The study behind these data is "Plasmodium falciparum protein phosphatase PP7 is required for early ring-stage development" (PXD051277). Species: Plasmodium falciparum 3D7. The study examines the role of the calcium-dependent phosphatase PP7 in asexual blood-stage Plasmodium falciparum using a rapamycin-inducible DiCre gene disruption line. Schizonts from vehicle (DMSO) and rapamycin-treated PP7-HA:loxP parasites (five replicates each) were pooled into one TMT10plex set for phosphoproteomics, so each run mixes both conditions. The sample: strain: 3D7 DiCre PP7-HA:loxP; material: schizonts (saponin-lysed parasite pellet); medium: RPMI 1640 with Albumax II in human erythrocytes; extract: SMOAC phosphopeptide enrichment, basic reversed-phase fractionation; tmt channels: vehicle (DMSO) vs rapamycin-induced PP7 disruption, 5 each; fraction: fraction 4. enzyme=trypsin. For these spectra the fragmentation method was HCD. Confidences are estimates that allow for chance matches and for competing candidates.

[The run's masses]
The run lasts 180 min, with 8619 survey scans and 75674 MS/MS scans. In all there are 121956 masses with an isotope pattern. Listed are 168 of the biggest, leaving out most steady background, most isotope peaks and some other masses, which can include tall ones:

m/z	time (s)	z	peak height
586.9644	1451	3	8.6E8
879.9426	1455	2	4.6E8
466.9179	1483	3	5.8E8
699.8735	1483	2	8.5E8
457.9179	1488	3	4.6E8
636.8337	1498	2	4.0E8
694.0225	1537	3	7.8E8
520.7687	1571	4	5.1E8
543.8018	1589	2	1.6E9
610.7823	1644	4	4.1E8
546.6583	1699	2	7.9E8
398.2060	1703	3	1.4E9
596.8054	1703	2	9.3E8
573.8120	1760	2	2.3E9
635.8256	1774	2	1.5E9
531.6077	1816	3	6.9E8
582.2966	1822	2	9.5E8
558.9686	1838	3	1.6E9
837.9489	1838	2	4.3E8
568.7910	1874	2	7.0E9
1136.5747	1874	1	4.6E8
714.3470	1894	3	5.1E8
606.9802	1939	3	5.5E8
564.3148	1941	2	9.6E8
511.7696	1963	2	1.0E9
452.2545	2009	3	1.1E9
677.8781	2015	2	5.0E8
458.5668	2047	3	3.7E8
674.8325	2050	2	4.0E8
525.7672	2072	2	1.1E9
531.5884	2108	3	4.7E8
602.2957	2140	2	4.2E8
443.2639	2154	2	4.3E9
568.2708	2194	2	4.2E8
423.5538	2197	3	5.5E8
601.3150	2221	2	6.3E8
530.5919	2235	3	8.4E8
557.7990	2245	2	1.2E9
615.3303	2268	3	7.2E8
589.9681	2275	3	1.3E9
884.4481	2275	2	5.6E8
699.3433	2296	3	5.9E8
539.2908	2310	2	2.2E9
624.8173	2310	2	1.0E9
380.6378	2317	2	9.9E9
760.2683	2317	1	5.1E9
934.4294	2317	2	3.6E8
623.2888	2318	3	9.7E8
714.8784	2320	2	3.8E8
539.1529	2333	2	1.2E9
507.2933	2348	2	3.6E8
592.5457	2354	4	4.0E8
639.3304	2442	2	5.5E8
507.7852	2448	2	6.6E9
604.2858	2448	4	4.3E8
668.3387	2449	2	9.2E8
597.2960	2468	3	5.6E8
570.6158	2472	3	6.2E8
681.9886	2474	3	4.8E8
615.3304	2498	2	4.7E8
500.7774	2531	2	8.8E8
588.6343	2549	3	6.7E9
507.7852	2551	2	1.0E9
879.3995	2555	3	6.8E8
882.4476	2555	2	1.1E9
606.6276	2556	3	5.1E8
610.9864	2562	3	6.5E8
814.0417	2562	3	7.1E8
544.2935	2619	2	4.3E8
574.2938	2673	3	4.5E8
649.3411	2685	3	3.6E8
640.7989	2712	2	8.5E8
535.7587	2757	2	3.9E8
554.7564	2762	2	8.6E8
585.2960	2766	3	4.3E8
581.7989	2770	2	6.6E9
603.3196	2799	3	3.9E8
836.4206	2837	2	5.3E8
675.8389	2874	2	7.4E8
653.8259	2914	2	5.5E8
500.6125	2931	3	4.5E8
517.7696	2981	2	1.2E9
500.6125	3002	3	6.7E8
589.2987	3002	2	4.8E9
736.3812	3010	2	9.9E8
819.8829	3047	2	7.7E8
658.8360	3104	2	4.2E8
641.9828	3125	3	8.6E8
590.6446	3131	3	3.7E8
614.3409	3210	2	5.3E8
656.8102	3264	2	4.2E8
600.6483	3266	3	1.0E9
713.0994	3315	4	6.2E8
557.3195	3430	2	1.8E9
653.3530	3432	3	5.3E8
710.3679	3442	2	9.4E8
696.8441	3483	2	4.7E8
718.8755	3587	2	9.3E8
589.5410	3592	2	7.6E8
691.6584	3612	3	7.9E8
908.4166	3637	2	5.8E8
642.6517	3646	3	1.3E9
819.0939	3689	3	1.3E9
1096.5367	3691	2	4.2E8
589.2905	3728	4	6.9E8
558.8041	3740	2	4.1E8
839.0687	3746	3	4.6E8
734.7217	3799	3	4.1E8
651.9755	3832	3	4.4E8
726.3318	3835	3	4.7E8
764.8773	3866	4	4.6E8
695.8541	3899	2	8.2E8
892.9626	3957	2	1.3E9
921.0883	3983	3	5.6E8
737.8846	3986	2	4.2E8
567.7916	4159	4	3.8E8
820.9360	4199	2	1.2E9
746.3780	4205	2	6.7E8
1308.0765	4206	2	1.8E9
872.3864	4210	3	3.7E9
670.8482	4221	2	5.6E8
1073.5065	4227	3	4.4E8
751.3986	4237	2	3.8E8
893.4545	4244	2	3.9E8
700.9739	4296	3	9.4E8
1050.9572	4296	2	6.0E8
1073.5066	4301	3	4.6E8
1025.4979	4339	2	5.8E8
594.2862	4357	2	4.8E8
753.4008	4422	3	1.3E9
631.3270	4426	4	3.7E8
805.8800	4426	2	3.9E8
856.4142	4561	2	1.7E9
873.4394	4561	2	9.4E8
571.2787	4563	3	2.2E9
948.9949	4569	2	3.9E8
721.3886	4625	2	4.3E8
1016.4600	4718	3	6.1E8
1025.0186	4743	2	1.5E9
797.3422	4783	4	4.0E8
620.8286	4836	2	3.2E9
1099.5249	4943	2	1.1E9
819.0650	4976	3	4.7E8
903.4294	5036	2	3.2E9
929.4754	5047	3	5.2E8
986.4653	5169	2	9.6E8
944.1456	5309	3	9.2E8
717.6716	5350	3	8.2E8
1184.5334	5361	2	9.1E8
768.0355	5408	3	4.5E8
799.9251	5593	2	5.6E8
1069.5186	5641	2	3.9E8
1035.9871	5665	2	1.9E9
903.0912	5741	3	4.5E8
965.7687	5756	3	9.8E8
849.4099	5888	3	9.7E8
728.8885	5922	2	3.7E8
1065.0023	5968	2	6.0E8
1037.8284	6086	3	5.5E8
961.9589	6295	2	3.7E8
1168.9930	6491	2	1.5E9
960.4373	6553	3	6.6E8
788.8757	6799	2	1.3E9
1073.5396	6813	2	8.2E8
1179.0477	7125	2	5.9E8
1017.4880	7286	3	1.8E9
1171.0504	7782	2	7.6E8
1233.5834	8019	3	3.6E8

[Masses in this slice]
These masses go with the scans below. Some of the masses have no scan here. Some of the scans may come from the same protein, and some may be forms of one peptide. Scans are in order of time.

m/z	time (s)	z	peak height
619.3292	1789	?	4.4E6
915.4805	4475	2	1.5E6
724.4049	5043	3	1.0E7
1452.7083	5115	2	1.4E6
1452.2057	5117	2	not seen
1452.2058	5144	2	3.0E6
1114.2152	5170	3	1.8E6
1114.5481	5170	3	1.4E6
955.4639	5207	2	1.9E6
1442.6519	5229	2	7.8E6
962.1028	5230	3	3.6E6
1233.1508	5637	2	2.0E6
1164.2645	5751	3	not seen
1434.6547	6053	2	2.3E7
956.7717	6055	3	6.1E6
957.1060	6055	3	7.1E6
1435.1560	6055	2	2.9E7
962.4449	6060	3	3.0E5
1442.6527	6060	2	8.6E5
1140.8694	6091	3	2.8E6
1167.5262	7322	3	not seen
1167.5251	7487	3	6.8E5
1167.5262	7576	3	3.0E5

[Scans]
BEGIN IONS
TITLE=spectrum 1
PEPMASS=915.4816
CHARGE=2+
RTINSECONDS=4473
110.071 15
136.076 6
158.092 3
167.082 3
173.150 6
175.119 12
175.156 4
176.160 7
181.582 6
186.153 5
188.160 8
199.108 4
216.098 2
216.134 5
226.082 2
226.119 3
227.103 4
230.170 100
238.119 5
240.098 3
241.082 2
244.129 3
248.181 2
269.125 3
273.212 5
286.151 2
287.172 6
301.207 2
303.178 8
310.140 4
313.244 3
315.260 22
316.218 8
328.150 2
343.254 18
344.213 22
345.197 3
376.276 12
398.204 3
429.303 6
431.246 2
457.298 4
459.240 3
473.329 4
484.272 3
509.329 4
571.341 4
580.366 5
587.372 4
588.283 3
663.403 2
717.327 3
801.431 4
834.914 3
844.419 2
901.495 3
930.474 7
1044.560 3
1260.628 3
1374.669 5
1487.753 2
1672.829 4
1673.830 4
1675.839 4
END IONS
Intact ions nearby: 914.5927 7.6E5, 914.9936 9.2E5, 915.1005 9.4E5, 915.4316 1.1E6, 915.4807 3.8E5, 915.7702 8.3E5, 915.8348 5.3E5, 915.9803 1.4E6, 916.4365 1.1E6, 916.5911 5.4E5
Rank 1: (+229.16)-NINTEELQNLEQR
Probability correct: 99%
From: Kelch domain-containing protein, putative (PF3D7_1125800, Q8IIA6)
Labelled peaks: 230.17 = cleaved tag | 344.21 = b1 | 175.12 = y1 | 303.18 = y2 | 316.22 = a1 | 930.47 = b6 | 429.30 = a2 | 571.34 = b3 | 457.30 = b2 | 801.43 = b5 | 158.09 = y1-NH3 | 286.15 = y2-NH3

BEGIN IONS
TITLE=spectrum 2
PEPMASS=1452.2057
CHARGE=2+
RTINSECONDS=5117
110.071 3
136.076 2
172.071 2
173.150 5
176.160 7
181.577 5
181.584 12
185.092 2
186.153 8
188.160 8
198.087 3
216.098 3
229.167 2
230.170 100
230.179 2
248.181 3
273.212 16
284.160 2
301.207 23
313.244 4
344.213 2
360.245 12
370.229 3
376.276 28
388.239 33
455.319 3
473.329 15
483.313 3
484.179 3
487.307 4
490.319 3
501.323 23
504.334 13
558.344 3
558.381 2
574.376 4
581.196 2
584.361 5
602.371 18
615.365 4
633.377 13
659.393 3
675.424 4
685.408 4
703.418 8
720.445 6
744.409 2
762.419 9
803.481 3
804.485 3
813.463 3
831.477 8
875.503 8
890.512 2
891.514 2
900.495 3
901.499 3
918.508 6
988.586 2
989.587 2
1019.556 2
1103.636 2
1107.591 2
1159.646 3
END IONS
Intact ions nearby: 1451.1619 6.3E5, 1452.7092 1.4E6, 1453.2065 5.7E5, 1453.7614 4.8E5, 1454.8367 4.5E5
Rank 1: (+229.16)-ASLTTQSTS(+79.97)NNTNDGNILEEQK(+229.16)
Probability correct: 60%
Could also be: (+229.16)-ASLTTQSTSNNT(+79.97)NDGNILEEQK(+229.16) 35%
The doubt is over which residue is modified.
From: Kelch domain-containing protein, putative (PF3D7_1125800, Q8IIA6)
Labelled peaks under the best match: 230.17 = cleaved tag | 388.24 = b2 | 376.28 = y1 | 301.21 = b1 | 501.32 = b3 | 602.37 = b4 | 273.21 = a1 | 473.33 = a3 | 633.38 = y3 | 504.33 = y2 | 360.25 = a2 | 762.42 = y4 | 703.42 = b5 | 831.48 = b6 | 875.50 = y5 | 918.51 = b7 | 584.36 = b4-H2O | 574.38 = a4 | 615.37 = y3-H2O | 685.41 = b5-H2O | 675.42 = a5 | 487.31 = y2-NH3 | 483.31 = b3-H2O | 370.23 = b2-H2O | 1159.65 = y8 | 901.50 = b7-H2O 13C | 900.50 = b7-H2O | 216.10 = int. QS | 198.09 = int. QS-H2O | 813.46 = b6-H2O | 803.48 = a6 | 989.59 = y6 13C | 1019.56 = b8 | 988.59 = y6 | 744.41 = y4-H2O | 172.07 = int. GN | 890.51 = a7

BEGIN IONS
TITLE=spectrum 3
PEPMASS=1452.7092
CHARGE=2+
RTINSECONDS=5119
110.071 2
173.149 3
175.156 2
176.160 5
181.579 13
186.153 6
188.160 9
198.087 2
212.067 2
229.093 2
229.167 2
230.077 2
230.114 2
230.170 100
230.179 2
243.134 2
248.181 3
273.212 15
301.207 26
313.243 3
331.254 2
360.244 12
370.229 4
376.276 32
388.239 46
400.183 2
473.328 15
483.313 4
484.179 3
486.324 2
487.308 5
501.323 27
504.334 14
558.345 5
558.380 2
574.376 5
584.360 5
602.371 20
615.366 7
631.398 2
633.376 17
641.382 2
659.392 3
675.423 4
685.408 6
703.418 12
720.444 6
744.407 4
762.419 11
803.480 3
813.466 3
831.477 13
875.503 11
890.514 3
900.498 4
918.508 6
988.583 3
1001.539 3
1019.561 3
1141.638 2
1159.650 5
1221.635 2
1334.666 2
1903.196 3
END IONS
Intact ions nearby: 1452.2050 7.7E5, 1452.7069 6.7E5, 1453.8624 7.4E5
Rank 1: (+229.16)-ASLTTQSTSNNT(+79.97)NDGNILEEQK(+229.16) as its M+1 isotope
Probability correct: 75%
Could also be: (+229.16)-ASLTTQSTS(+79.97)NNTNDGNILEEQK(+229.16) as its M+1 isotope 20%
The doubt is over which residue is modified.
From: Kelch domain-containing protein, putative (PF3D7_1125800, Q8IIA6)
Labelled peaks under the best match: 230.17 = cleaved tag | 388.24 = b2 | 376.28 = y1 | 501.32 = b3 | 301.21 = b1 | 602.37 = b4 | 633.38 = y3 | 273.21 = a1 | 473.33 = a3 | 504.33 = y2 | 831.48 = b6 | 360.24 = a2 | 703.42 = b5 | 762.42 = y4 | 875.50 = y5 | 615.37 = y3-H2O | 918.51 = b7 | 685.41 = b5-H2O | 1159.65 = y8 | 574.38 = a4 | 584.36 = b4-H2O | 487.31 = y2-NH3 | 675.42 = a5 | 900.50 = b7-H2O | 483.31 = b3-H2O | 744.41 = y4-H2O | 370.23 = b2-H2O | 803.48 = a6 | 813.47 = b6-H2O | 1001.54 = b8-H2O | 890.51 = a7 | 1019.56 = b8 | 988.58 = y6 | 229.09 = int. NN | 486.32 = y2-H2O | 230.11 = int. TQ | 230.08 = int. ND | 400.18 = int. DGNI | 1334.67 = b11 | 1141.64 = y8-H2O | 243.13 = int. LE

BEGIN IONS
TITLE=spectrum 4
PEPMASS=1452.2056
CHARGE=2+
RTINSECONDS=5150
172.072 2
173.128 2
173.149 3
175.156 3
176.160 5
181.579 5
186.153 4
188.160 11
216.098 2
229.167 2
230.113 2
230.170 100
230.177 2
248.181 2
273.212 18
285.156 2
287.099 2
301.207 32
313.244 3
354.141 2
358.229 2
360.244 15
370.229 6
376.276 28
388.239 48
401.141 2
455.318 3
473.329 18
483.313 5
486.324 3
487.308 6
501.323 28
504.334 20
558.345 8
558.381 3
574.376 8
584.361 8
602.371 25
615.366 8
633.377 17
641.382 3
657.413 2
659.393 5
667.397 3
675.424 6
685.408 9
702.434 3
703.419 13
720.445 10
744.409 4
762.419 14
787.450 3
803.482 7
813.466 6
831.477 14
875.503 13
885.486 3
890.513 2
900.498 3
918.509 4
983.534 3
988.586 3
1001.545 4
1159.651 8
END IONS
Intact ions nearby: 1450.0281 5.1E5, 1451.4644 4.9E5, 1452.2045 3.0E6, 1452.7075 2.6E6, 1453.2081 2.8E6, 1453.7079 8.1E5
Rank 1: (+229.16)-ASLTTQST(+79.97)SNNTNDGNILEEQK(+229.16)
Probability correct: 45%
Could also be: (+229.16)-ASLTTQSTS(+79.97)NNTNDGNILEEQK(+229.16) 25%; (+229.16)-ASLTTQSTSNNT(+79.97)NDGNILEEQK(+229.16) 20%
The doubt is over which residue is modified.
From: Kelch domain-containing protein, putative (PF3D7_1125800, Q8IIA6)
Labelled peaks under the best match: 230.17 = cleaved tag | 388.24 = b2 | 301.21 = b1 | 376.28 = y1 | 501.32 = b3 | 602.37 = b4 | 504.33 = y2 | 473.33 = a3 | 273.21 = a1 | 633.38 = y3 | 360.24 = a2 | 831.48 = b6 | 762.42 = y4 | 703.42 = b5 | 875.50 = y5 | 685.41 = b5-H2O | 1159.65 = y8 | 584.36 = b4-H2O | 574.38 = a4 | 615.37 = y3-H2O | 803.48 = a6 | 370.23 = b2-H2O | 487.31 = y2-NH3 | 675.42 = a5 | 813.47 = b6-H2O | 483.31 = b3-H2O | 1001.55 = b8-H3PO4 | 918.51 = b7 | 744.41 = y4-H2O | 988.59 = y6 | 900.50 = b7-H2O | 486.32 = y2-H2O | 287.10 = int. NDG | 172.07 = int. GN | 216.10 = int. QS | 230.11 = int. TQ | 285.16 = int. GNI | 401.14 = int. NDGN | 890.51 = a7

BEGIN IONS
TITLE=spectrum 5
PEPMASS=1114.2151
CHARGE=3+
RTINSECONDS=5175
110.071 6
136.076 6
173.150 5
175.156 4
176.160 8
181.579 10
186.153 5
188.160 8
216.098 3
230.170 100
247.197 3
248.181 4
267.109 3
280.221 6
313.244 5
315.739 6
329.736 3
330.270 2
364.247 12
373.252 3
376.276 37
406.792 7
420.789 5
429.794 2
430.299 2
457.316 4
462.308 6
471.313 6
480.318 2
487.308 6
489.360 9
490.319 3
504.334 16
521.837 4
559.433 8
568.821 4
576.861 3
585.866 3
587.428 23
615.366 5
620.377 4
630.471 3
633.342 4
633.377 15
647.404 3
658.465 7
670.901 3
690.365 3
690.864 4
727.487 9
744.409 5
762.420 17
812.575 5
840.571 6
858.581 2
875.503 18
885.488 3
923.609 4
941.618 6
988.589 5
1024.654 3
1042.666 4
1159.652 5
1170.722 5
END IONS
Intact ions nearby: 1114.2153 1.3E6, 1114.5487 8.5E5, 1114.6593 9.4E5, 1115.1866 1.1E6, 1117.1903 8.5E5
Rank 1: (+229.16)-K(+229.16)AS(+79.97)LTTQSTS(+79.97)NNTNDGNILEEQK(+229.16)
Probability correct: 15%
Could also be: (+229.16)-K(+229.16)AS(+79.97)LTTQS(+79.97)TSNNTNDGNILEEQK(+229.16) 15%; (+229.16)-K(+229.16)AS(+79.97)LTTQSTSNNT(+79.97)NDGNILEEQK(+229.16) 10%; (+229.16)-K(+229.16)AS(+79.97)LTTQST(+79.97)SNNTNDGNILEEQK(+229.16) 10%
The doubt is over which residue is modified.
From: Kelch domain-containing protein, putative (PF3D7_1125800, Q8IIA6), if the peptide is right
Labelled peaks under the best match: 230.17 = cleaved tag | 376.28 = y1 | 587.43 = b1 | 875.50 = y5 | 762.42 = y4 | 504.33 = y2 | 633.38 = y3 | 364.25 = b3-H3PO4(2+) | 727.49 = b3-H3PO4 | 559.43 = a1 | 658.47 = b2 | 840.57 = b4-H3PO4 | 487.31 = y2-NH3 | 471.31 = b5-H3PO4(2+) | 941.62 = b5-H3PO4 | 615.37 = y3-H2O | 1159.65 = y8 | 744.41 = y4-H2O | 420.79 = b4-H3PO4(2+) | 1170.72 = b7-H3PO4 | 988.59 = y6 | 1042.67 = b6-H3PO4 | 521.84 = b6-H3PO4(2+) | 585.87 = b7-H3PO4(2+) | 329.74 = b2(2+) | 630.47 = a2 | 216.10 = int. QS

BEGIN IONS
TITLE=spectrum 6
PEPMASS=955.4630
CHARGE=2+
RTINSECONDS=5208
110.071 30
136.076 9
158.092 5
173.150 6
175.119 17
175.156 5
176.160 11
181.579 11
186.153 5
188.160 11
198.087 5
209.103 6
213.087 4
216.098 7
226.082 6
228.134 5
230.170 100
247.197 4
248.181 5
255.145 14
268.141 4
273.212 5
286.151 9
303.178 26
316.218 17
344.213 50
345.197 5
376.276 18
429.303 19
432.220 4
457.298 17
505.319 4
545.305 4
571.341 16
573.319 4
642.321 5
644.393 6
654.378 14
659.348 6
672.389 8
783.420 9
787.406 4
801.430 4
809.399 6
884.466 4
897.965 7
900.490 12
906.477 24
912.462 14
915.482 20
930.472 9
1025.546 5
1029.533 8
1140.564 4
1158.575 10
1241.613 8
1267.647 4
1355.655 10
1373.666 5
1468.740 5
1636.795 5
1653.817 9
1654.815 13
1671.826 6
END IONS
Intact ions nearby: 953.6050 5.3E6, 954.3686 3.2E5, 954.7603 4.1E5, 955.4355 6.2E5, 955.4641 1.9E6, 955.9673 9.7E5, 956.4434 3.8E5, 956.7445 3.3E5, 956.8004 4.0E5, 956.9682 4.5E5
Against scan 1, the neutral mass is about 79.96 Da heavier. The peaks in common include scan 1's b1, b2, b3, y1 and y2.
Rank 1: (+229.16)-NINT(+79.97)EELQNLEQR
Probability correct: 99%
From: Kelch domain-containing protein, putative (PF3D7_1125800, Q8IIA6)
Labelled peaks: 230.17 = cleaved tag | 344.21 = b1 | 303.18 = y2 | 906.48 = precursor-H3PO4(2+) | 429.30 = a2 | 175.12 = y1 | 316.22 = a1 | 457.30 = b2 | 571.34 = b3 | 654.38 = b4-H3PO4 | 912.46 = b6-H3PO4 | 900.49 = y7 | 1355.66 = y11-H3PO4 | 1158.58 = y9 | 286.15 = y2-NH3 | 783.42 = b5-H3PO4 | 1241.61 = y10-H3PO4 | 1029.53 = y8 | 659.35 = y5 | 642.32 = y5-NH3 | 228.13 = int. IN | 1468.74 = y12-H3PO4 | 158.09 = y1-NH3 | 1025.55 = b7-H3PO4 | 1267.65 = b9-H3PO4 | 1140.56 = y9-H2O | 787.41 = y6 | 432.22 = y3 | 545.31 = y4

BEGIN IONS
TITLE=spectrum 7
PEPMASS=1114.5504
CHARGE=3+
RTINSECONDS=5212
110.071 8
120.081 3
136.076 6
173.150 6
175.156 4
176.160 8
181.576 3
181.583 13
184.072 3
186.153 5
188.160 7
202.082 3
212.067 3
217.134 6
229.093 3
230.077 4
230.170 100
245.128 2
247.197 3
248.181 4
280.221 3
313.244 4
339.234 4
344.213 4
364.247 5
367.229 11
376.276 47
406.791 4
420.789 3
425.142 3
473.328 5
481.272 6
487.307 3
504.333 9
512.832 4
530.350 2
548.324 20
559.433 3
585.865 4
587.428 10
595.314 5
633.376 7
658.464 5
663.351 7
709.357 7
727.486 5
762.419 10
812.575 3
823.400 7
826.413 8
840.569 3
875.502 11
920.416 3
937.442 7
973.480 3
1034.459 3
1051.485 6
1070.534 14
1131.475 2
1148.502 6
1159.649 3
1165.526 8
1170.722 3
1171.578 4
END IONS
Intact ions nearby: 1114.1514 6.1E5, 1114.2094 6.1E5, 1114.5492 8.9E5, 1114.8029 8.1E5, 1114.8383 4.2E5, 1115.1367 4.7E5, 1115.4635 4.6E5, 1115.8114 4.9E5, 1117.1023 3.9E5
Rank 1: (+229.16)-K(+229.16)AS(+79.97)LTTQSTS(+79.97)NNTNDGNILEEQK(+229.16) as its M+1 isotope
Probability correct: 30%
Could also be: (+229.16)-K(+229.16)AS(+79.97)LTTQS(+79.97)TSNNTNDGNILEEQK(+229.16) as its M+1 isotope 25%; (+229.16)-K(+229.16)AS(+79.97)LTTQSTSNNT(+79.97)NDGNILEEQK(+229.16) as its M+1 isotope 25%; (+229.16)-K(+229.16)AS(+79.97)LTTQST(+79.97)SNNTNDGNILEEQK(+229.16) as its M+1 isotope 15%
The doubt is over which residue is modified.
From: Kelch domain-containing protein, putative (PF3D7_1125800, Q8IIA6)
Labelled peaks under the best match: 230.17 = cleaved tag | 376.28 = y1 | 875.50 = y5 | 762.42 = y4 | 587.43 = b1 | 504.33 = y2 | 633.38 = y3 | 658.46 = b2 | 727.49 = b3-H3PO4 | 364.25 = b3-H3PO4(2+) | 585.87 = b7-H3PO4(2+) | 1170.72 = b7-H3PO4 | 487.31 = y2-NH3 | 1159.65 = y8 | 420.79 = b4-H3PO4(2+) | 559.43 = a1 | 840.57 = b4-H3PO4

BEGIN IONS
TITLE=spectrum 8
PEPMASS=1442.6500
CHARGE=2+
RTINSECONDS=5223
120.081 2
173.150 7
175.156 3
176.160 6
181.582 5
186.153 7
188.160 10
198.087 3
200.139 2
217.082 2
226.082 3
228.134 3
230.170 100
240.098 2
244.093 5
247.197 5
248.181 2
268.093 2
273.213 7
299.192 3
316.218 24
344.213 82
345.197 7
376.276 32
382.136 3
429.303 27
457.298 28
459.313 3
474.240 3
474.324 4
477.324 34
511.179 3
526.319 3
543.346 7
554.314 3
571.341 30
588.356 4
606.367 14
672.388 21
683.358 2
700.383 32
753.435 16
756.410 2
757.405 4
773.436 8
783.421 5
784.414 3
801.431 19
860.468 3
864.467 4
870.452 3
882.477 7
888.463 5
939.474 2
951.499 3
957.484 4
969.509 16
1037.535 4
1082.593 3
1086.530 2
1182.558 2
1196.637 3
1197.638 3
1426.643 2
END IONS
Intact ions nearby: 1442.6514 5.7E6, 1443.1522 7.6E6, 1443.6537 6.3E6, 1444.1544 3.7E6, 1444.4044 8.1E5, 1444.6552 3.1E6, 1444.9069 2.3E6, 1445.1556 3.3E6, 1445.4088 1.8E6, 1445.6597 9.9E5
Rank 1: (+229.16)-NINETSS(+79.97)ENENM(+15.99)NISEFETK(+229.16)
Probability correct: 95%
From: Kelch domain-containing protein, putative (PF3D7_1125800, Q8IIA6)
Labelled peaks: 230.17 = cleaved tag | 344.21 = b1 | 477.32 = y2 | 700.38 = b4 | 376.28 = y1 | 571.34 = b3 | 457.30 = b2 | 429.30 = a2 | 316.22 = a1 | 672.39 = a4 | 801.43 = b5 | 969.51 = y6 | 753.44 = y4 | 606.37 = y3 | 773.44 = a5 | 882.48 = y5 | 543.35 = a3 | 888.46 = b6 | 783.42 = b5-H2O | 244.09 = int. NE | 588.36 = y3-H2O | 957.48 = b7-H3PO4 | 864.47 = y5-H2O | 1197.64 = y8 13C | 1196.64 = y8 | 1082.59 = y7 | 226.08 = int. NE-H2O | 554.31 = b3-NH3 | 951.50 = y6-H2O | 870.45 = b6-H2O | 860.47 = a6 | 459.31 = y2-H2O | 228.13 = int. IN | 217.08 = int. SE | 120.08 = imm(F) | 1086.53 = b8-H3PO4 | 683.36 = b4-NH3 | 200.14 = int. IN-CO

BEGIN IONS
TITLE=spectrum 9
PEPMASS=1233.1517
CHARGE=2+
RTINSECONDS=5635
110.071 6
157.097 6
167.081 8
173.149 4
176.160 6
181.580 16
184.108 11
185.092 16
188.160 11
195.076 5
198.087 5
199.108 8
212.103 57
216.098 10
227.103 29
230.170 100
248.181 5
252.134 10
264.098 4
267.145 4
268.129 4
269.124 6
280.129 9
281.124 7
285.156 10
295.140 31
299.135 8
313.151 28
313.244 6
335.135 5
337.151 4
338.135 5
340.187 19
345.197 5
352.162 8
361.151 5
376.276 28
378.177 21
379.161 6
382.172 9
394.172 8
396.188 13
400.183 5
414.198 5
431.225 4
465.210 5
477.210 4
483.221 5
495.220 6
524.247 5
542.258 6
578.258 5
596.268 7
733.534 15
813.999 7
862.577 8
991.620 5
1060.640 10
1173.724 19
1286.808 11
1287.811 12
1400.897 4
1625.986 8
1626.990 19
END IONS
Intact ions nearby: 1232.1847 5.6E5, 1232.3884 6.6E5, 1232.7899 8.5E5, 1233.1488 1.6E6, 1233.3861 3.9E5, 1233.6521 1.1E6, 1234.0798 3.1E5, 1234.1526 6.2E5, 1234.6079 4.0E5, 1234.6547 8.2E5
Rank 1: (+42.01)-ASPNTTQPEIILS(+79.97)EEK(+229.16)K(+229.16)
Probability correct: 99%
From: Kelch domain-containing protein, putative (PF3D7_1125800, Q8IIA6)
Labelled peaks: 230.17 = cleaved tag | 376.28 = y1 | 1173.72 = y6-H3PO4 | 733.53 = y2 | 1287.81 = y7-H3PO4 13C | 1286.81 = y7-H3PO4 | 1060.64 = y5-H3PO4 | 280.13 = b3-H2O | 394.17 = b4-H2O | 862.58 = y3 | 1625.99 = y10-H3PO4 | 596.27 = b6-H2O | 495.22 = b5-H2O | 991.62 = y4

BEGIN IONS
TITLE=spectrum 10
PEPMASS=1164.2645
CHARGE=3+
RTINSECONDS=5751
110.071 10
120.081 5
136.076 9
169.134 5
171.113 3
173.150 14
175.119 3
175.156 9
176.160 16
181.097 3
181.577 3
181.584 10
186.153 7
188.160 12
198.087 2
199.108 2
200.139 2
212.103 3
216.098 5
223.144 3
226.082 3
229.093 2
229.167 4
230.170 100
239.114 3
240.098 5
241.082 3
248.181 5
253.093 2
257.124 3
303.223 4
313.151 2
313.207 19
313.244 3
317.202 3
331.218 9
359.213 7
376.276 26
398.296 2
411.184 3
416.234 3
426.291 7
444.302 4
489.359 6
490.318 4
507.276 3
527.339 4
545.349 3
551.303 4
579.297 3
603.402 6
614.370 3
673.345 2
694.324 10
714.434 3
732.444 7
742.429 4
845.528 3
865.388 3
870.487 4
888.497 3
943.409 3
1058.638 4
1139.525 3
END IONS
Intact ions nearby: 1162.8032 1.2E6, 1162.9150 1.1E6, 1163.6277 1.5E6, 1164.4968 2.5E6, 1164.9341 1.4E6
Rank 1: (+229.16)-TLTSQQQPT(+79.97)PVPNTERTEDNVIENLK(+229.16)
Probability correct: 40%
Could also be: (+229.16)-TLTSQQQPTPVPNTERT(+79.97)EDNVIENLK(+229.16) 15%; (+229.16)-TLTS(+79.97)QQQPTPVPNTERTEDNVIENLK(+229.16) 15%; (+229.16)-TLTSQQQPTPVPNT(+79.97)ERTEDNVIENLK(+229.16) 15%
The doubt is over which residue is modified.
From: Kelch domain-containing protein, putative (PF3D7_1125800, Q8IIA6)
Labelled peaks under the best match: 230.17 = cleaved tag | 376.28 = y1 | 331.22 = b1 | 732.44 = y4 | 426.29 = b2-H2O | 603.40 = y3 | 489.36 = y2 | 742.43 = b5-H2O | 527.34 = b3-H2O | 870.49 = b6-H2O | 444.30 = b2 | 1058.64 = y7 | 303.22 = a1 | 714.43 = y4-H2O | 888.50 = b6 | 614.37 = b4-H2O | 845.53 = y5 | 545.35 = b3 | 313.15 = int. PNT

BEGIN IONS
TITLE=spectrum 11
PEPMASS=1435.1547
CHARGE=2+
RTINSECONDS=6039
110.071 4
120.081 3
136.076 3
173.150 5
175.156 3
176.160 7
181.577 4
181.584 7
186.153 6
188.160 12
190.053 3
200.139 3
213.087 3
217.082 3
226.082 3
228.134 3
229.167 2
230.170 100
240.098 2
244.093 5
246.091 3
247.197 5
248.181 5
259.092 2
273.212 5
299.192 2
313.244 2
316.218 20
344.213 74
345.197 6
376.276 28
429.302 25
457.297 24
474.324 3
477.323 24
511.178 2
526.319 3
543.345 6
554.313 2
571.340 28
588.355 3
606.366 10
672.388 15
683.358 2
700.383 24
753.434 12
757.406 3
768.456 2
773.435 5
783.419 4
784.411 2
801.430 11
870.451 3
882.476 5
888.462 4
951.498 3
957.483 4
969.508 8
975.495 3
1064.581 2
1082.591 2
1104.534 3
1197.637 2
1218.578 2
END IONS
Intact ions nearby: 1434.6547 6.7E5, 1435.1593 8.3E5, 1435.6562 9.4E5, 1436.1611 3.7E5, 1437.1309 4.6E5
Rank 1: (+229.16)-NINETSSENENMNIS(+79.97)EFETK(+229.16) as its M+1 isotope
Probability correct: 95%
From: Kelch domain-containing protein, putative (PF3D7_1125800, Q8IIA6)
Labelled peaks: 230.17 = cleaved tag | 344.21 = b1 | 571.34 = b3 | 376.28 = y1 | 429.30 = a2 | 477.32 = y2 | 457.30 = b2 | 700.38 = b4 | 316.22 = a1 | 672.39 = a4 | 753.43 = y4 | 801.43 = b5 | 606.37 = y3 | 543.35 = a3 | 244.09 = int. NE | 773.44 = a5 | 882.48 = y5 | 888.46 = b6 | 783.42 = b5-H2O | 957.48 = b7-H2O | 588.36 = y3-H2O | 246.09 = int. NM | 975.50 = b7 | 200.14 = int. IN-CO | 951.50 = y6-H3PO4 | 226.08 = int. NE-H2O | 870.45 = b6-H2O | 228.13 = int. IN | 1104.53 = b8 | 120.08 = imm(F) | 217.08 = int. SE | 1064.58 = y7-H3PO4 | 1218.58 = b9 | 554.31 = b3-NH3 | 784.41 = b5-NH3 | 683.36 = b4-NH3

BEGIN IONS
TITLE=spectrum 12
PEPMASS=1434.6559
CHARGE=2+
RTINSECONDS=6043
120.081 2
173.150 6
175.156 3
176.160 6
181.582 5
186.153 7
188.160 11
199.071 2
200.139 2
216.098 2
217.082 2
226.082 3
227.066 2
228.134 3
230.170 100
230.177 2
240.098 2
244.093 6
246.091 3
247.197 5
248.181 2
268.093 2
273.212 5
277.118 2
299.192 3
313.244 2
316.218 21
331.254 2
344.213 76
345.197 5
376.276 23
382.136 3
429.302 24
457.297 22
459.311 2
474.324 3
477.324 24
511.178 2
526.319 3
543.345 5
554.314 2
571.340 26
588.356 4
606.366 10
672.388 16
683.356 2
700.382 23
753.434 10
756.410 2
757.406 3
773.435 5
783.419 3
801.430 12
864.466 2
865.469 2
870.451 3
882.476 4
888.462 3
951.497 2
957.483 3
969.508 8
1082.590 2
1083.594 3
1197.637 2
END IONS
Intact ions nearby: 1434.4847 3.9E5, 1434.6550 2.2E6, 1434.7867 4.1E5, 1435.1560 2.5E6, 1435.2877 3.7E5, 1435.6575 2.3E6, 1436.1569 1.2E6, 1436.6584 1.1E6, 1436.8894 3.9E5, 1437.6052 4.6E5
Compared with scan 8, the neutral mass is about 15.99 Da lighter. The peaks in common include scan 8's b6, y1, y2, y3, y4, y5, y6 and y7.
Rank 1: (+229.16)-NINETSS(+79.97)ENENMNISEFETK(+229.16)
Probability correct: 95%
Could also be: (+229.16)-NINETS(+79.97)SENENMNISEFETK(+229.16) 5%
The doubt is over which residue is modified.
From: Kelch domain-containing protein, putative (PF3D7_1125800, Q8IIA6)
Labelled peaks under the best match: 230.17 = cleaved tag | 344.21 = b1 | 571.34 = b3 | 477.32 = y2 | 429.30 = a2 | 376.28 = y1 | 700.38 = b4 | 457.30 = b2 | 316.22 = a1 | 672.39 = a4 | 801.43 = b5 | 606.37 = y3 | 753.43 = y4 | 969.51 = y6 | 244.09 = int. NE | 773.44 = a5 | 543.35 = a3 | 882.48 = y5 | 588.36 = y3-H2O | 888.46 = b6 | 246.09 = int. NM | 228.13 = int. IN | 783.42 = b5-H2O | 226.08 = int. NE-H2O | 957.48 = b7-H3PO4 | 870.45 = b6-H2O | 120.08 = imm(F) | 200.14 = int. IN-CO | 951.50 = y6-H2O | 217.08 = int. SE | 199.07 = int. SE-H2O | 554.31 = b3-NH3 | 1082.59 = y7 | 277.12 = int. EF | 864.47 = y5-H2O | 216.10 = int. NE-CO | 683.36 = b4-NH3 | 459.31 = y2-H2O

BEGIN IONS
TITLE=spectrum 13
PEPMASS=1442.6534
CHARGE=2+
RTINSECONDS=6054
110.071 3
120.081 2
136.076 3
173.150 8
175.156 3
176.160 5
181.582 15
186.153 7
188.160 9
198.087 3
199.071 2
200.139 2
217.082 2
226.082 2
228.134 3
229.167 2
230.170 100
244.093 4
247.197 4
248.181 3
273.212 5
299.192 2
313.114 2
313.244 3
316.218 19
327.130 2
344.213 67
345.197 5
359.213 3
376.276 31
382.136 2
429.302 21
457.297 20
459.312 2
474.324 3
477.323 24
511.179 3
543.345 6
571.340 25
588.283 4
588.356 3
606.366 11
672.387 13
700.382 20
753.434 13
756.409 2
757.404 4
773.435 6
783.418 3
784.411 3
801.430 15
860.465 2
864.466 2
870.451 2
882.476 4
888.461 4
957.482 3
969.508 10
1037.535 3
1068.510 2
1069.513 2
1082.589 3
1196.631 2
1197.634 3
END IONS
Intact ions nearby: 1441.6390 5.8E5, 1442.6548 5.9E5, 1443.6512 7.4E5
Same precursor as scan 8, but 14 min later. Recurring here: that scan's y1, y2, y3, y4, y5, y6, y7 and y8.
Rank 1: (+229.16)-NINETSS(+79.97)ENENM(+15.99)NISEFETK(+229.16)
Probability correct: 95%
From: Kelch domain-containing protein, putative (PF3D7_1125800, Q8IIA6)
Labelled peaks: 230.17 = cleaved tag | 344.21 = b1 | 376.28 = y1 | 571.34 = b3 | 477.32 = y2 | 429.30 = a2 | 700.38 = b4 | 457.30 = b2 | 316.22 = a1 | 801.43 = b5 | 672.39 = a4 | 753.43 = y4 | 606.37 = y3 | 969.51 = y6 | 773.44 = a5 | 543.35 = a3 | 244.09 = int. NE | 888.46 = b6 | 882.48 = y5 | 588.36 = y3-H2O | 1082.59 = y7 | 783.42 = b5-H2O | 228.13 = int. IN | 957.48 = b7-H3PO4 | 1197.63 = y8 13C | 864.47 = y5-H2O | 226.08 = int. NE-H2O | 870.45 = b6-H2O | 199.07 = int. SE-H2O | 200.14 = int. IN-CO | 120.08 = imm(F) | 217.08 = int. SE | 1196.63 = y8 | 459.31 = y2-H2O | 860.47 = a6

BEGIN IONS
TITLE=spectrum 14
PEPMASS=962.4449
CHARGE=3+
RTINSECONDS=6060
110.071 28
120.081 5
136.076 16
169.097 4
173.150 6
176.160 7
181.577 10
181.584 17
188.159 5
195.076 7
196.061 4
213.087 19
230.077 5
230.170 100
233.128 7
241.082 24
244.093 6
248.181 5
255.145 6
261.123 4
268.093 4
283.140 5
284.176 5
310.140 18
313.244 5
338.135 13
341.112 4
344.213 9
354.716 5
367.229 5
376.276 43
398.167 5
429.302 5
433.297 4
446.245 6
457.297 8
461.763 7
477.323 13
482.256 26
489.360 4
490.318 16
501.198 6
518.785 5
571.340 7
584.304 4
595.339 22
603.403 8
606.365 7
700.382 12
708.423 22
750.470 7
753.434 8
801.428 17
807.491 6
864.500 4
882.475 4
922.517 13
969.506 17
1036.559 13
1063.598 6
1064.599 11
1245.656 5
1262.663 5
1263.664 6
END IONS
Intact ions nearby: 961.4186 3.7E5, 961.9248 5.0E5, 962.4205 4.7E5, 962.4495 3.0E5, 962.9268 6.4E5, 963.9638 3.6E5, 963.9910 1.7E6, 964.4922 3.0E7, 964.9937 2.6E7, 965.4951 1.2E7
Rank 1: (+229.16)-NINETS(+79.97)SENENM(+15.99)NISEFETK(+229.16) as its M+1 isotope
Probability correct: 50%
Could also be: (+229.16)-NINETSS(+79.97)ENENM(+15.99)NISEFETK(+229.16) as its M+1 isotope 35%
The doubt is over which residue is modified.
From: Kelch domain-containing protein, putative (PF3D7_1125800, Q8IIA6)
Labelled peaks under the best match: 230.17 = cleaved tag | 376.28 = y1 | 969.51 = y6 | 801.43 = b5 | 477.32 = y2 | 700.38 = b4 | 344.21 = b1 | 753.43 = y4 | 457.30 = b2 | 571.34 = b3 | 606.37 = y3 | 429.30 = a2 | 120.08 = imm(F) | 882.48 = y5

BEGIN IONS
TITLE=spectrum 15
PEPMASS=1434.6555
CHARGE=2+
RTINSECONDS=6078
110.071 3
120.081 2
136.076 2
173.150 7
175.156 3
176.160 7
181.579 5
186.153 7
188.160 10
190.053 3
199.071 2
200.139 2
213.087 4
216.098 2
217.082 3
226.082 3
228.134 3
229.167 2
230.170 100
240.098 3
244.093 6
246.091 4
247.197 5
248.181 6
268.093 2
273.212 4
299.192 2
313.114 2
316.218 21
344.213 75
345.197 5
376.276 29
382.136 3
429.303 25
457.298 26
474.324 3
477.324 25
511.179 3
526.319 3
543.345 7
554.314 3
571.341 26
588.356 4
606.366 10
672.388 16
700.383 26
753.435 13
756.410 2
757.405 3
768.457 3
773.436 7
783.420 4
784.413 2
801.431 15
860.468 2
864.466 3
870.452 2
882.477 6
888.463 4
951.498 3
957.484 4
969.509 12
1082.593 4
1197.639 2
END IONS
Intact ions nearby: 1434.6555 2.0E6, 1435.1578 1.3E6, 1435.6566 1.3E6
The same precursor as scan 12. Recurring here: scan 12's b6, y1, y2, y3, y4, y5, y6 and y7.
Rank 1: (+229.16)-NINETSS(+79.97)ENENMNISEFETK(+229.16)
Probability correct: 95%
From: Kelch domain-containing protein, putative (PF3D7_1125800, Q8IIA6)
Labelled peaks: 230.17 = cleaved tag | 344.21 = b1 | 376.28 = y1 | 571.34 = b3 | 700.38 = b4 | 457.30 = b2 | 477.32 = y2 | 429.30 = a2 | 316.22 = a1 | 672.39 = a4 | 801.43 = b5 | 753.44 = y4 | 969.51 = y6 | 606.37 = y3 | 773.44 = a5 | 543.35 = a3 | 244.09 = int. NE | 882.48 = y5 | 783.42 = b5-H2O | 888.46 = b6 | 246.09 = int. NM | 588.36 = y3-H2O | 957.48 = b7-H3PO4 | 1082.59 = y7 | 226.08 = int. NE-H2O | 554.31 = b3-NH3 | 228.13 = int. IN | 217.08 = int. SE | 951.50 = y6-H2O | 864.47 = y5-H2O | 200.14 = int. IN-CO | 199.07 = int. SE-H2O | 870.45 = b6-H2O | 860.47 = a6 | 120.08 = imm(F) | 216.10 = int. NE-CO

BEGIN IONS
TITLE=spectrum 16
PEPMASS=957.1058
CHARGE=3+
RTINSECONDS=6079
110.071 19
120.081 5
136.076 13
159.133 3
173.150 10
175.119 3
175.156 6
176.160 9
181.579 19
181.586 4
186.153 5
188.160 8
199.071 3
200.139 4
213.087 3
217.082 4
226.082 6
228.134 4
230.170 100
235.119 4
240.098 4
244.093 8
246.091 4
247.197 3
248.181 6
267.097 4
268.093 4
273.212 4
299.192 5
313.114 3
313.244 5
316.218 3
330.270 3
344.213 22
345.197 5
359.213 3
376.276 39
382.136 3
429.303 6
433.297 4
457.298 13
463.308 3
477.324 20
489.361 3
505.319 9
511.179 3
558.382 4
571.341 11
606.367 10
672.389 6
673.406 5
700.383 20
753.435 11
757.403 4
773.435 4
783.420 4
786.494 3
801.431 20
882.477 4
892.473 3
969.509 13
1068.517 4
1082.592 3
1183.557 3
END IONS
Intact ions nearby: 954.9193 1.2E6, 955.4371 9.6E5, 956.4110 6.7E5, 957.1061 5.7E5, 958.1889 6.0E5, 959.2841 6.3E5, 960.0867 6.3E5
Rank 1: (+229.16)-NINETSS(+79.97)ENENMNISEFETK(+229.16) as its M+1 isotope
Probability correct: 55%
Could also be: (+229.16)-NINETS(+79.97)SENENMNISEFETK(+229.16) as its M+1 isotope 40%
The doubt is over which residue is modified.
From: Kelch domain-containing protein, putative (PF3D7_1125800, Q8IIA6)
Labelled peaks under the best match: 230.17 = cleaved tag | 376.28 = y1 | 344.21 = b1 | 477.32 = y2 | 801.43 = b5 | 700.38 = b4 | 457.30 = b2 | 969.51 = y6 | 571.34 = b3 | 753.44 = y4 | 606.37 = y3 | 429.30 = a2 | 672.39 = a4 | 120.08 = imm(F) | 783.42 = b5-H2O | 773.44 = a5 | 882.48 = y5 | 316.22 = a1 | 1082.59 = y7

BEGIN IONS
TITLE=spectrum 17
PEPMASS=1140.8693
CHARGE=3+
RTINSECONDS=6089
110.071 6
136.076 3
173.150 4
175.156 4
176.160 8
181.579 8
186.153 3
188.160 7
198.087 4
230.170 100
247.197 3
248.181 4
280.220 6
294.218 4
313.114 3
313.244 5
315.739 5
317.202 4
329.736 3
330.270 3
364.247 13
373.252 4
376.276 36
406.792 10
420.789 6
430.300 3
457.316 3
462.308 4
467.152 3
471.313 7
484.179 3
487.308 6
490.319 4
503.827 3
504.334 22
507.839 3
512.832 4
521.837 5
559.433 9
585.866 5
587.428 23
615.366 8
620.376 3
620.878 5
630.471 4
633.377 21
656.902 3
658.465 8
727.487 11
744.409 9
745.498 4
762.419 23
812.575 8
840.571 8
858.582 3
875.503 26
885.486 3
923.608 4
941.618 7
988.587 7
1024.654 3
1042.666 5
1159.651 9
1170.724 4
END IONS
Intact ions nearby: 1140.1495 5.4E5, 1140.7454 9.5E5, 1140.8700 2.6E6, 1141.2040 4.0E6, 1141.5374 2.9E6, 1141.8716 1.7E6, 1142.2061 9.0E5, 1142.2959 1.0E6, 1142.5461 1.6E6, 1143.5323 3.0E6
Rank 1: (+229.16)-K(+229.16)ASLT(+79.97)TQS(+79.97)TS(+79.97)NNTNDGNILEEQK(+229.16)
Probability correct: 10%
Could also be: (+229.16)-K(+229.16)AS(+79.97)LTTQS(+79.97)TS(+79.97)NNTNDGNILEEQK(+229.16) 10%; (+229.16)-K(+229.16)ASLT(+79.97)TQS(+79.97)TSNNT(+79.97)NDGNILEEQK(+229.16) 10%; (+229.16)-K(+229.16)ASLT(+79.97)TQSTS(+79.97)NNT(+79.97)NDGNILEEQK(+229.16) 10%
The doubt is over which residue is modified.
From: Kelch domain-containing protein, putative (PF3D7_1125800, Q8IIA6), if the peptide is right
Labelled peaks under the best match: 230.17 = cleaved tag | 376.28 = y1 | 875.50 = y5 | 587.43 = b1 | 762.42 = y4 | 504.33 = y2 | 633.38 = y3 | 364.25 = b3-H2O(2+) | 727.49 = b3-H2O | 744.41 = y4-H2O | 1159.65 = y8 | 559.43 = a1 | 658.47 = b2 | 615.37 = y3-H2O | 840.57 = b4-H2O | 471.31 = b5-H3PO4(2+) | 988.59 = y6 | 941.62 = b5-H3PO4 | 420.79 = b4-H2O(2+) | 487.31 = y2-NH3 | 1042.67 = b6-H3PO4 | 585.87 = b7-H3PO4(2+) | 521.84 = b6-H3PO4(2+) | 630.47 = a2 | 294.22 = b1(2+) | 1170.72 = b7-H3PO4 | 745.50 = b3 | 373.25 = b3(2+) | 329.74 = b2(2+) | 858.58 = b4

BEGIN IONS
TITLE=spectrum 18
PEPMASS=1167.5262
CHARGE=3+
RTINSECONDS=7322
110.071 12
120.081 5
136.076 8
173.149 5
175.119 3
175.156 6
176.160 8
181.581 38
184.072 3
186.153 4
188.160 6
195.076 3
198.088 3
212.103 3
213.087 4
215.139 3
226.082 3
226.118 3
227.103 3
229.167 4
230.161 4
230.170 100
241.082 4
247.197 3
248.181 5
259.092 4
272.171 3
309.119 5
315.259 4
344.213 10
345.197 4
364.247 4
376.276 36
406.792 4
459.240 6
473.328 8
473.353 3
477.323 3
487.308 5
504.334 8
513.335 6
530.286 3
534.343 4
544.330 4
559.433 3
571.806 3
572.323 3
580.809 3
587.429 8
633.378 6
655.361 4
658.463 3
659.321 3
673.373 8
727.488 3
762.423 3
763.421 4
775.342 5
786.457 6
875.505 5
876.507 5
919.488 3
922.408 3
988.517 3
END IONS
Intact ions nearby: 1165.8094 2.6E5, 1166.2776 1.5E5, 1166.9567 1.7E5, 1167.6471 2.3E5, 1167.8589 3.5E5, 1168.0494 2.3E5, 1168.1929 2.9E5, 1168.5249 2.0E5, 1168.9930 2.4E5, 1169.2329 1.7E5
Rank 1: unidentified

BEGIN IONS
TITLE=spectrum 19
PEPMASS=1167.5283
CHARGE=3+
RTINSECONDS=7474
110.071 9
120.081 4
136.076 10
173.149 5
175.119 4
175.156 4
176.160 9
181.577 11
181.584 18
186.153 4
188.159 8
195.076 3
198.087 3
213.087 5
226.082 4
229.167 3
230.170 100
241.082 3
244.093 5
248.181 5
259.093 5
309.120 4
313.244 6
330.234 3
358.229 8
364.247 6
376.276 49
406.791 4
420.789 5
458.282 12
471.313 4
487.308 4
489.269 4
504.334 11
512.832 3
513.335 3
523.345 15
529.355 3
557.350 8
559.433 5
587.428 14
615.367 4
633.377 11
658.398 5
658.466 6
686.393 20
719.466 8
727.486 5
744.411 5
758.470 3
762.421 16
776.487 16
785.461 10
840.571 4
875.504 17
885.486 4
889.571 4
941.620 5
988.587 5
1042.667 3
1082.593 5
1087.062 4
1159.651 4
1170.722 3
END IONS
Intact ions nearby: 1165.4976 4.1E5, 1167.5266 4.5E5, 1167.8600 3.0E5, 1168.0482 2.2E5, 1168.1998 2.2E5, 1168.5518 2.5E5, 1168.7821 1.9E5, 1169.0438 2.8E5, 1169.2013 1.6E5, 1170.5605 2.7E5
Rank 1: (+229.16)-K(+229.16)AS(+79.97)LTTQS(+79.97)TS(+79.97)NNT(+79.97)NDGNILEEQK(+229.16)
Probability correct: 30%
Could also be: (+229.16)-K(+229.16)AS(+79.97)LTTQS(+79.97)T(+79.97)S(+79.97)NNTNDGNILEEQK(+229.16) 25%; (+229.16)-K(+229.16)AS(+79.97)LTTQS(+79.97)T(+79.97)SNNT(+79.97)NDGNILEEQK(+229.16) 20%; (+229.16)-K(+229.16)AS(+79.97)LTTQST(+79.97)S(+79.97)NNT(+79.97)NDGNILEEQK(+229.16) 20%
The doubt is over which residue is modified.
From: Kelch domain-containing protein, putative (PF3D7_1125800, Q8IIA6)
Labelled peaks under the best match: 230.17 = cleaved tag | 376.28 = y1 | 875.50 = y5 | 762.42 = y4 | 587.43 = b1 | 504.33 = y2 | 633.38 = y3 | 364.25 = b3-H3PO4(2+) | 658.47 = b2 | 727.49 = b3-H3PO4 | 559.43 = a1 | 420.79 = b4-H3PO4(2+) | 988.59 = y6 | 744.41 = y4-H2O | 941.62 = b5-H3PO4 | 487.31 = y2-NH3 | 615.37 = y3-H2O | 1159.65 = y8 | 840.57 = b4-H3PO4 | 471.31 = b5-H3PO4(2+) | 1170.72 = b7-H3PO4 | 1042.67 = b6-H3PO4

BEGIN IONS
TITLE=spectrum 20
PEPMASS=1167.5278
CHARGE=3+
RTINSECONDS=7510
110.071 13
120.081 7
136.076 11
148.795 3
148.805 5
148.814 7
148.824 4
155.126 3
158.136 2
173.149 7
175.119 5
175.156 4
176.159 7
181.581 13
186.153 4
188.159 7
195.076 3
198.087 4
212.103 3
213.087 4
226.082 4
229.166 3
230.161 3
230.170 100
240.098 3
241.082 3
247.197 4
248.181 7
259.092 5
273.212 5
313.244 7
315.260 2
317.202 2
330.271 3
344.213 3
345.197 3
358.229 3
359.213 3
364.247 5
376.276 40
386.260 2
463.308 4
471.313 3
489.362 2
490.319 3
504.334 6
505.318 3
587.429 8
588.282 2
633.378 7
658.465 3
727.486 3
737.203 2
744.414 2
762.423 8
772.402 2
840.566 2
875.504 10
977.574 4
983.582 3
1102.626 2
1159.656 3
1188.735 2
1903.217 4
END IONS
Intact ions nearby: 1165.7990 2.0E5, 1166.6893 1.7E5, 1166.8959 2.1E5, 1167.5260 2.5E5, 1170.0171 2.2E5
Rank 1: (+229.16)-K(+229.16)AS(+79.97)LTTQS(+79.97)TS(+79.97)NNT(+79.97)NDGNILEEQK(+229.16)
Probability correct: 10%
Could also be: (+229.16)-K(+229.16)AS(+79.97)LTTQS(+79.97)T(+79.97)S(+79.97)NNTNDGNILEEQK(+229.16) 10%; (+229.16)-K(+229.16)AS(+79.97)LTT(+79.97)QS(+79.97)TS(+79.97)NNTNDGNILEEQK(+229.16) 10%; (+229.16)-K(+229.16)AS(+79.97)LTTQS(+79.97)T(+79.97)SNNT(+79.97)NDGNILEEQK(+229.16) 10%
The doubt is over which residue is modified.
From: Kelch domain-containing protein, putative (PF3D7_1125800, Q8IIA6), if the peptide is right
Labelled peaks under the best match: 230.17 = cleaved tag | 376.28 = y1 | 875.50 = y5 | 587.43 = b1 | 762.42 = y4 | 633.38 = y3 | 504.33 = y2 | 364.25 = b3-H3PO4(2+) | 727.49 = b3-H3PO4 | 471.31 = b5-H3PO4(2+) | 1159.66 = y8 | 658.47 = b2 | 840.57 = b4-H3PO4 | 1102.63 = y7 | 744.41 = y4-H2O

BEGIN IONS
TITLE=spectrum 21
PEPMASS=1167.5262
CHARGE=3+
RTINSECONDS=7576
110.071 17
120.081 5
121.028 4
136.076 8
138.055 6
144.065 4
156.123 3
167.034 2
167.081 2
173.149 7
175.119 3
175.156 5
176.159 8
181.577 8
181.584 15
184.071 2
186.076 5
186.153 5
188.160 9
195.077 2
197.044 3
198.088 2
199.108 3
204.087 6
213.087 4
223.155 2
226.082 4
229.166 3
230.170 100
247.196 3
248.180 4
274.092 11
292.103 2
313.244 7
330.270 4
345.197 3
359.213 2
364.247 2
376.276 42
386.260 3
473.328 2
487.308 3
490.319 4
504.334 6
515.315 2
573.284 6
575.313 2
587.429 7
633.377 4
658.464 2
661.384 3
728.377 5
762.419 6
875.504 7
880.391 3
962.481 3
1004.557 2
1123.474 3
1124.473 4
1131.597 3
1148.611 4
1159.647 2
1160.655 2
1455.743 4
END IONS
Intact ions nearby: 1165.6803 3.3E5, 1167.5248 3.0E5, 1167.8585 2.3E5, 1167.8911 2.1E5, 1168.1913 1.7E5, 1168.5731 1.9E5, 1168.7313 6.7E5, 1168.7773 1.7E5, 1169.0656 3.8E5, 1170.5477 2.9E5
Rank 1: unknown

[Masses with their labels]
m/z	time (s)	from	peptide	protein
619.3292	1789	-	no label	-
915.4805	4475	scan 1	(+229.16)-NINTEELQNLEQR	Kelch domain-containing protein, putative (Q8IIA6)
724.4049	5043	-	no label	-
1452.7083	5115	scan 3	(+229.16)-ASLTTQSTSNNT(+79.97)NDGNILEEQK(+229.16) as its M+1 isotope (site uncertain)	Kelch domain-containing protein, putative (Q8IIA6)
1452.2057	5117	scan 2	(+229.16)-ASLTTQSTS(+79.97)NNTNDGNILEEQK(+229.16) (site uncertain)	Kelch domain-containing protein, putative (Q8IIA6)
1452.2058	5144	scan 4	(+229.16)-ASLTTQST(+79.97)SNNTNDGNILEEQK(+229.16) (site uncertain)	Kelch domain-containing protein, putative (Q8IIA6)
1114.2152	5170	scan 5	(+229.16)-K(+229.16)AS(+79.97)LTTQSTS(+79.97)NNTNDGNILEEQK(+229.16) (only a guess)	Kelch domain-containing protein, putative (Q8IIA6), if the peptide is right
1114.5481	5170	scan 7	(+229.16)-K(+229.16)AS(+79.97)LTTQSTS(+79.97)NNTNDGNILEEQK(+229.16) as its M+1 isotope (site uncertain)	Kelch domain-containing protein, putative (Q8IIA6)
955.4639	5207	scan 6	(+229.16)-NINT(+79.97)EELQNLEQR	Kelch domain-containing protein, putative (Q8IIA6)
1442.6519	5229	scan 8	(+229.16)-NINETSS(+79.97)ENENM(+15.99)NISEFETK(+229.16)	Kelch domain-containing protein, putative (Q8IIA6)
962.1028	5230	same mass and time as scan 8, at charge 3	(+229.16)-NINETSS(+79.97)ENENM(+15.99)NISEFETK(+229.16)	Kelch domain-containing protein, putative (Q8IIA6)
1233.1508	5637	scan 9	(+42.01)-ASPNTTQPEIILS(+79.97)EEK(+229.16)K(+229.16)	Kelch domain-containing protein, putative (Q8IIA6)
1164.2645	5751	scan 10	(+229.16)-TLTSQQQPT(+79.97)PVPNTERTEDNVIENLK(+229.16) (site uncertain)	Kelch domain-containing protein, putative (Q8IIA6)
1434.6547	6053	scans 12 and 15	(+229.16)-NINETSS(+79.97)ENENMNISEFETK(+229.16)	Kelch domain-containing protein, putative (Q8IIA6)
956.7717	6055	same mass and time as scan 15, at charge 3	(+229.16)-NINETSS(+79.97)ENENMNISEFETK(+229.16)	Kelch domain-containing protein, putative (Q8IIA6)
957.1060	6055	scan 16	(+229.16)-NINETSS(+79.97)ENENMNISEFETK(+229.16) as its M+1 isotope (site uncertain)	Kelch domain-containing protein, putative (Q8IIA6)
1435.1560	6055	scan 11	(+229.16)-NINETSSENENMNIS(+79.97)EFETK(+229.16) as its M+1 isotope	Kelch domain-containing protein, putative (Q8IIA6)
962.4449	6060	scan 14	(+229.16)-NINETS(+79.97)SENENM(+15.99)NISEFETK(+229.16) as its M+1 isotope (site uncertain)	Kelch domain-containing protein, putative (Q8IIA6)
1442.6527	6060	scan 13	(+229.16)-NINETSS(+79.97)ENENM(+15.99)NISEFETK(+229.16)	Kelch domain-containing protein, putative (Q8IIA6)
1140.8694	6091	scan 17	(+229.16)-K(+229.16)ASLT(+79.97)TQS(+79.97)TS(+79.97)NNTNDGNILEEQK(+229.16) (only a guess)	Kelch domain-containing protein, putative (Q8IIA6), if the peptide is right
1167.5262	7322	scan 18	no label	-
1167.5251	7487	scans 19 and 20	(+229.16)-K(+229.16)AS(+79.97)LTTQS(+79.97)TS(+79.97)NNT(+79.97)NDGNILEEQK(+229.16) (site uncertain)	Kelch domain-containing protein, putative (Q8IIA6)
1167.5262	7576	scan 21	no label	-

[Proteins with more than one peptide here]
- Scans 1, 2, 3, 4, 6, 7, 8, 9, 10, 11, 12, 13, 14, 15, 16 and 19: 6 peptides of Kelch domain-containing protein, putative (PF3D7_1125800, Q8IIA6). These scans cover residues 2-66, 506-525 and 564-576 of its 592 residues. Scans 5, 17 and 20 may belong here too.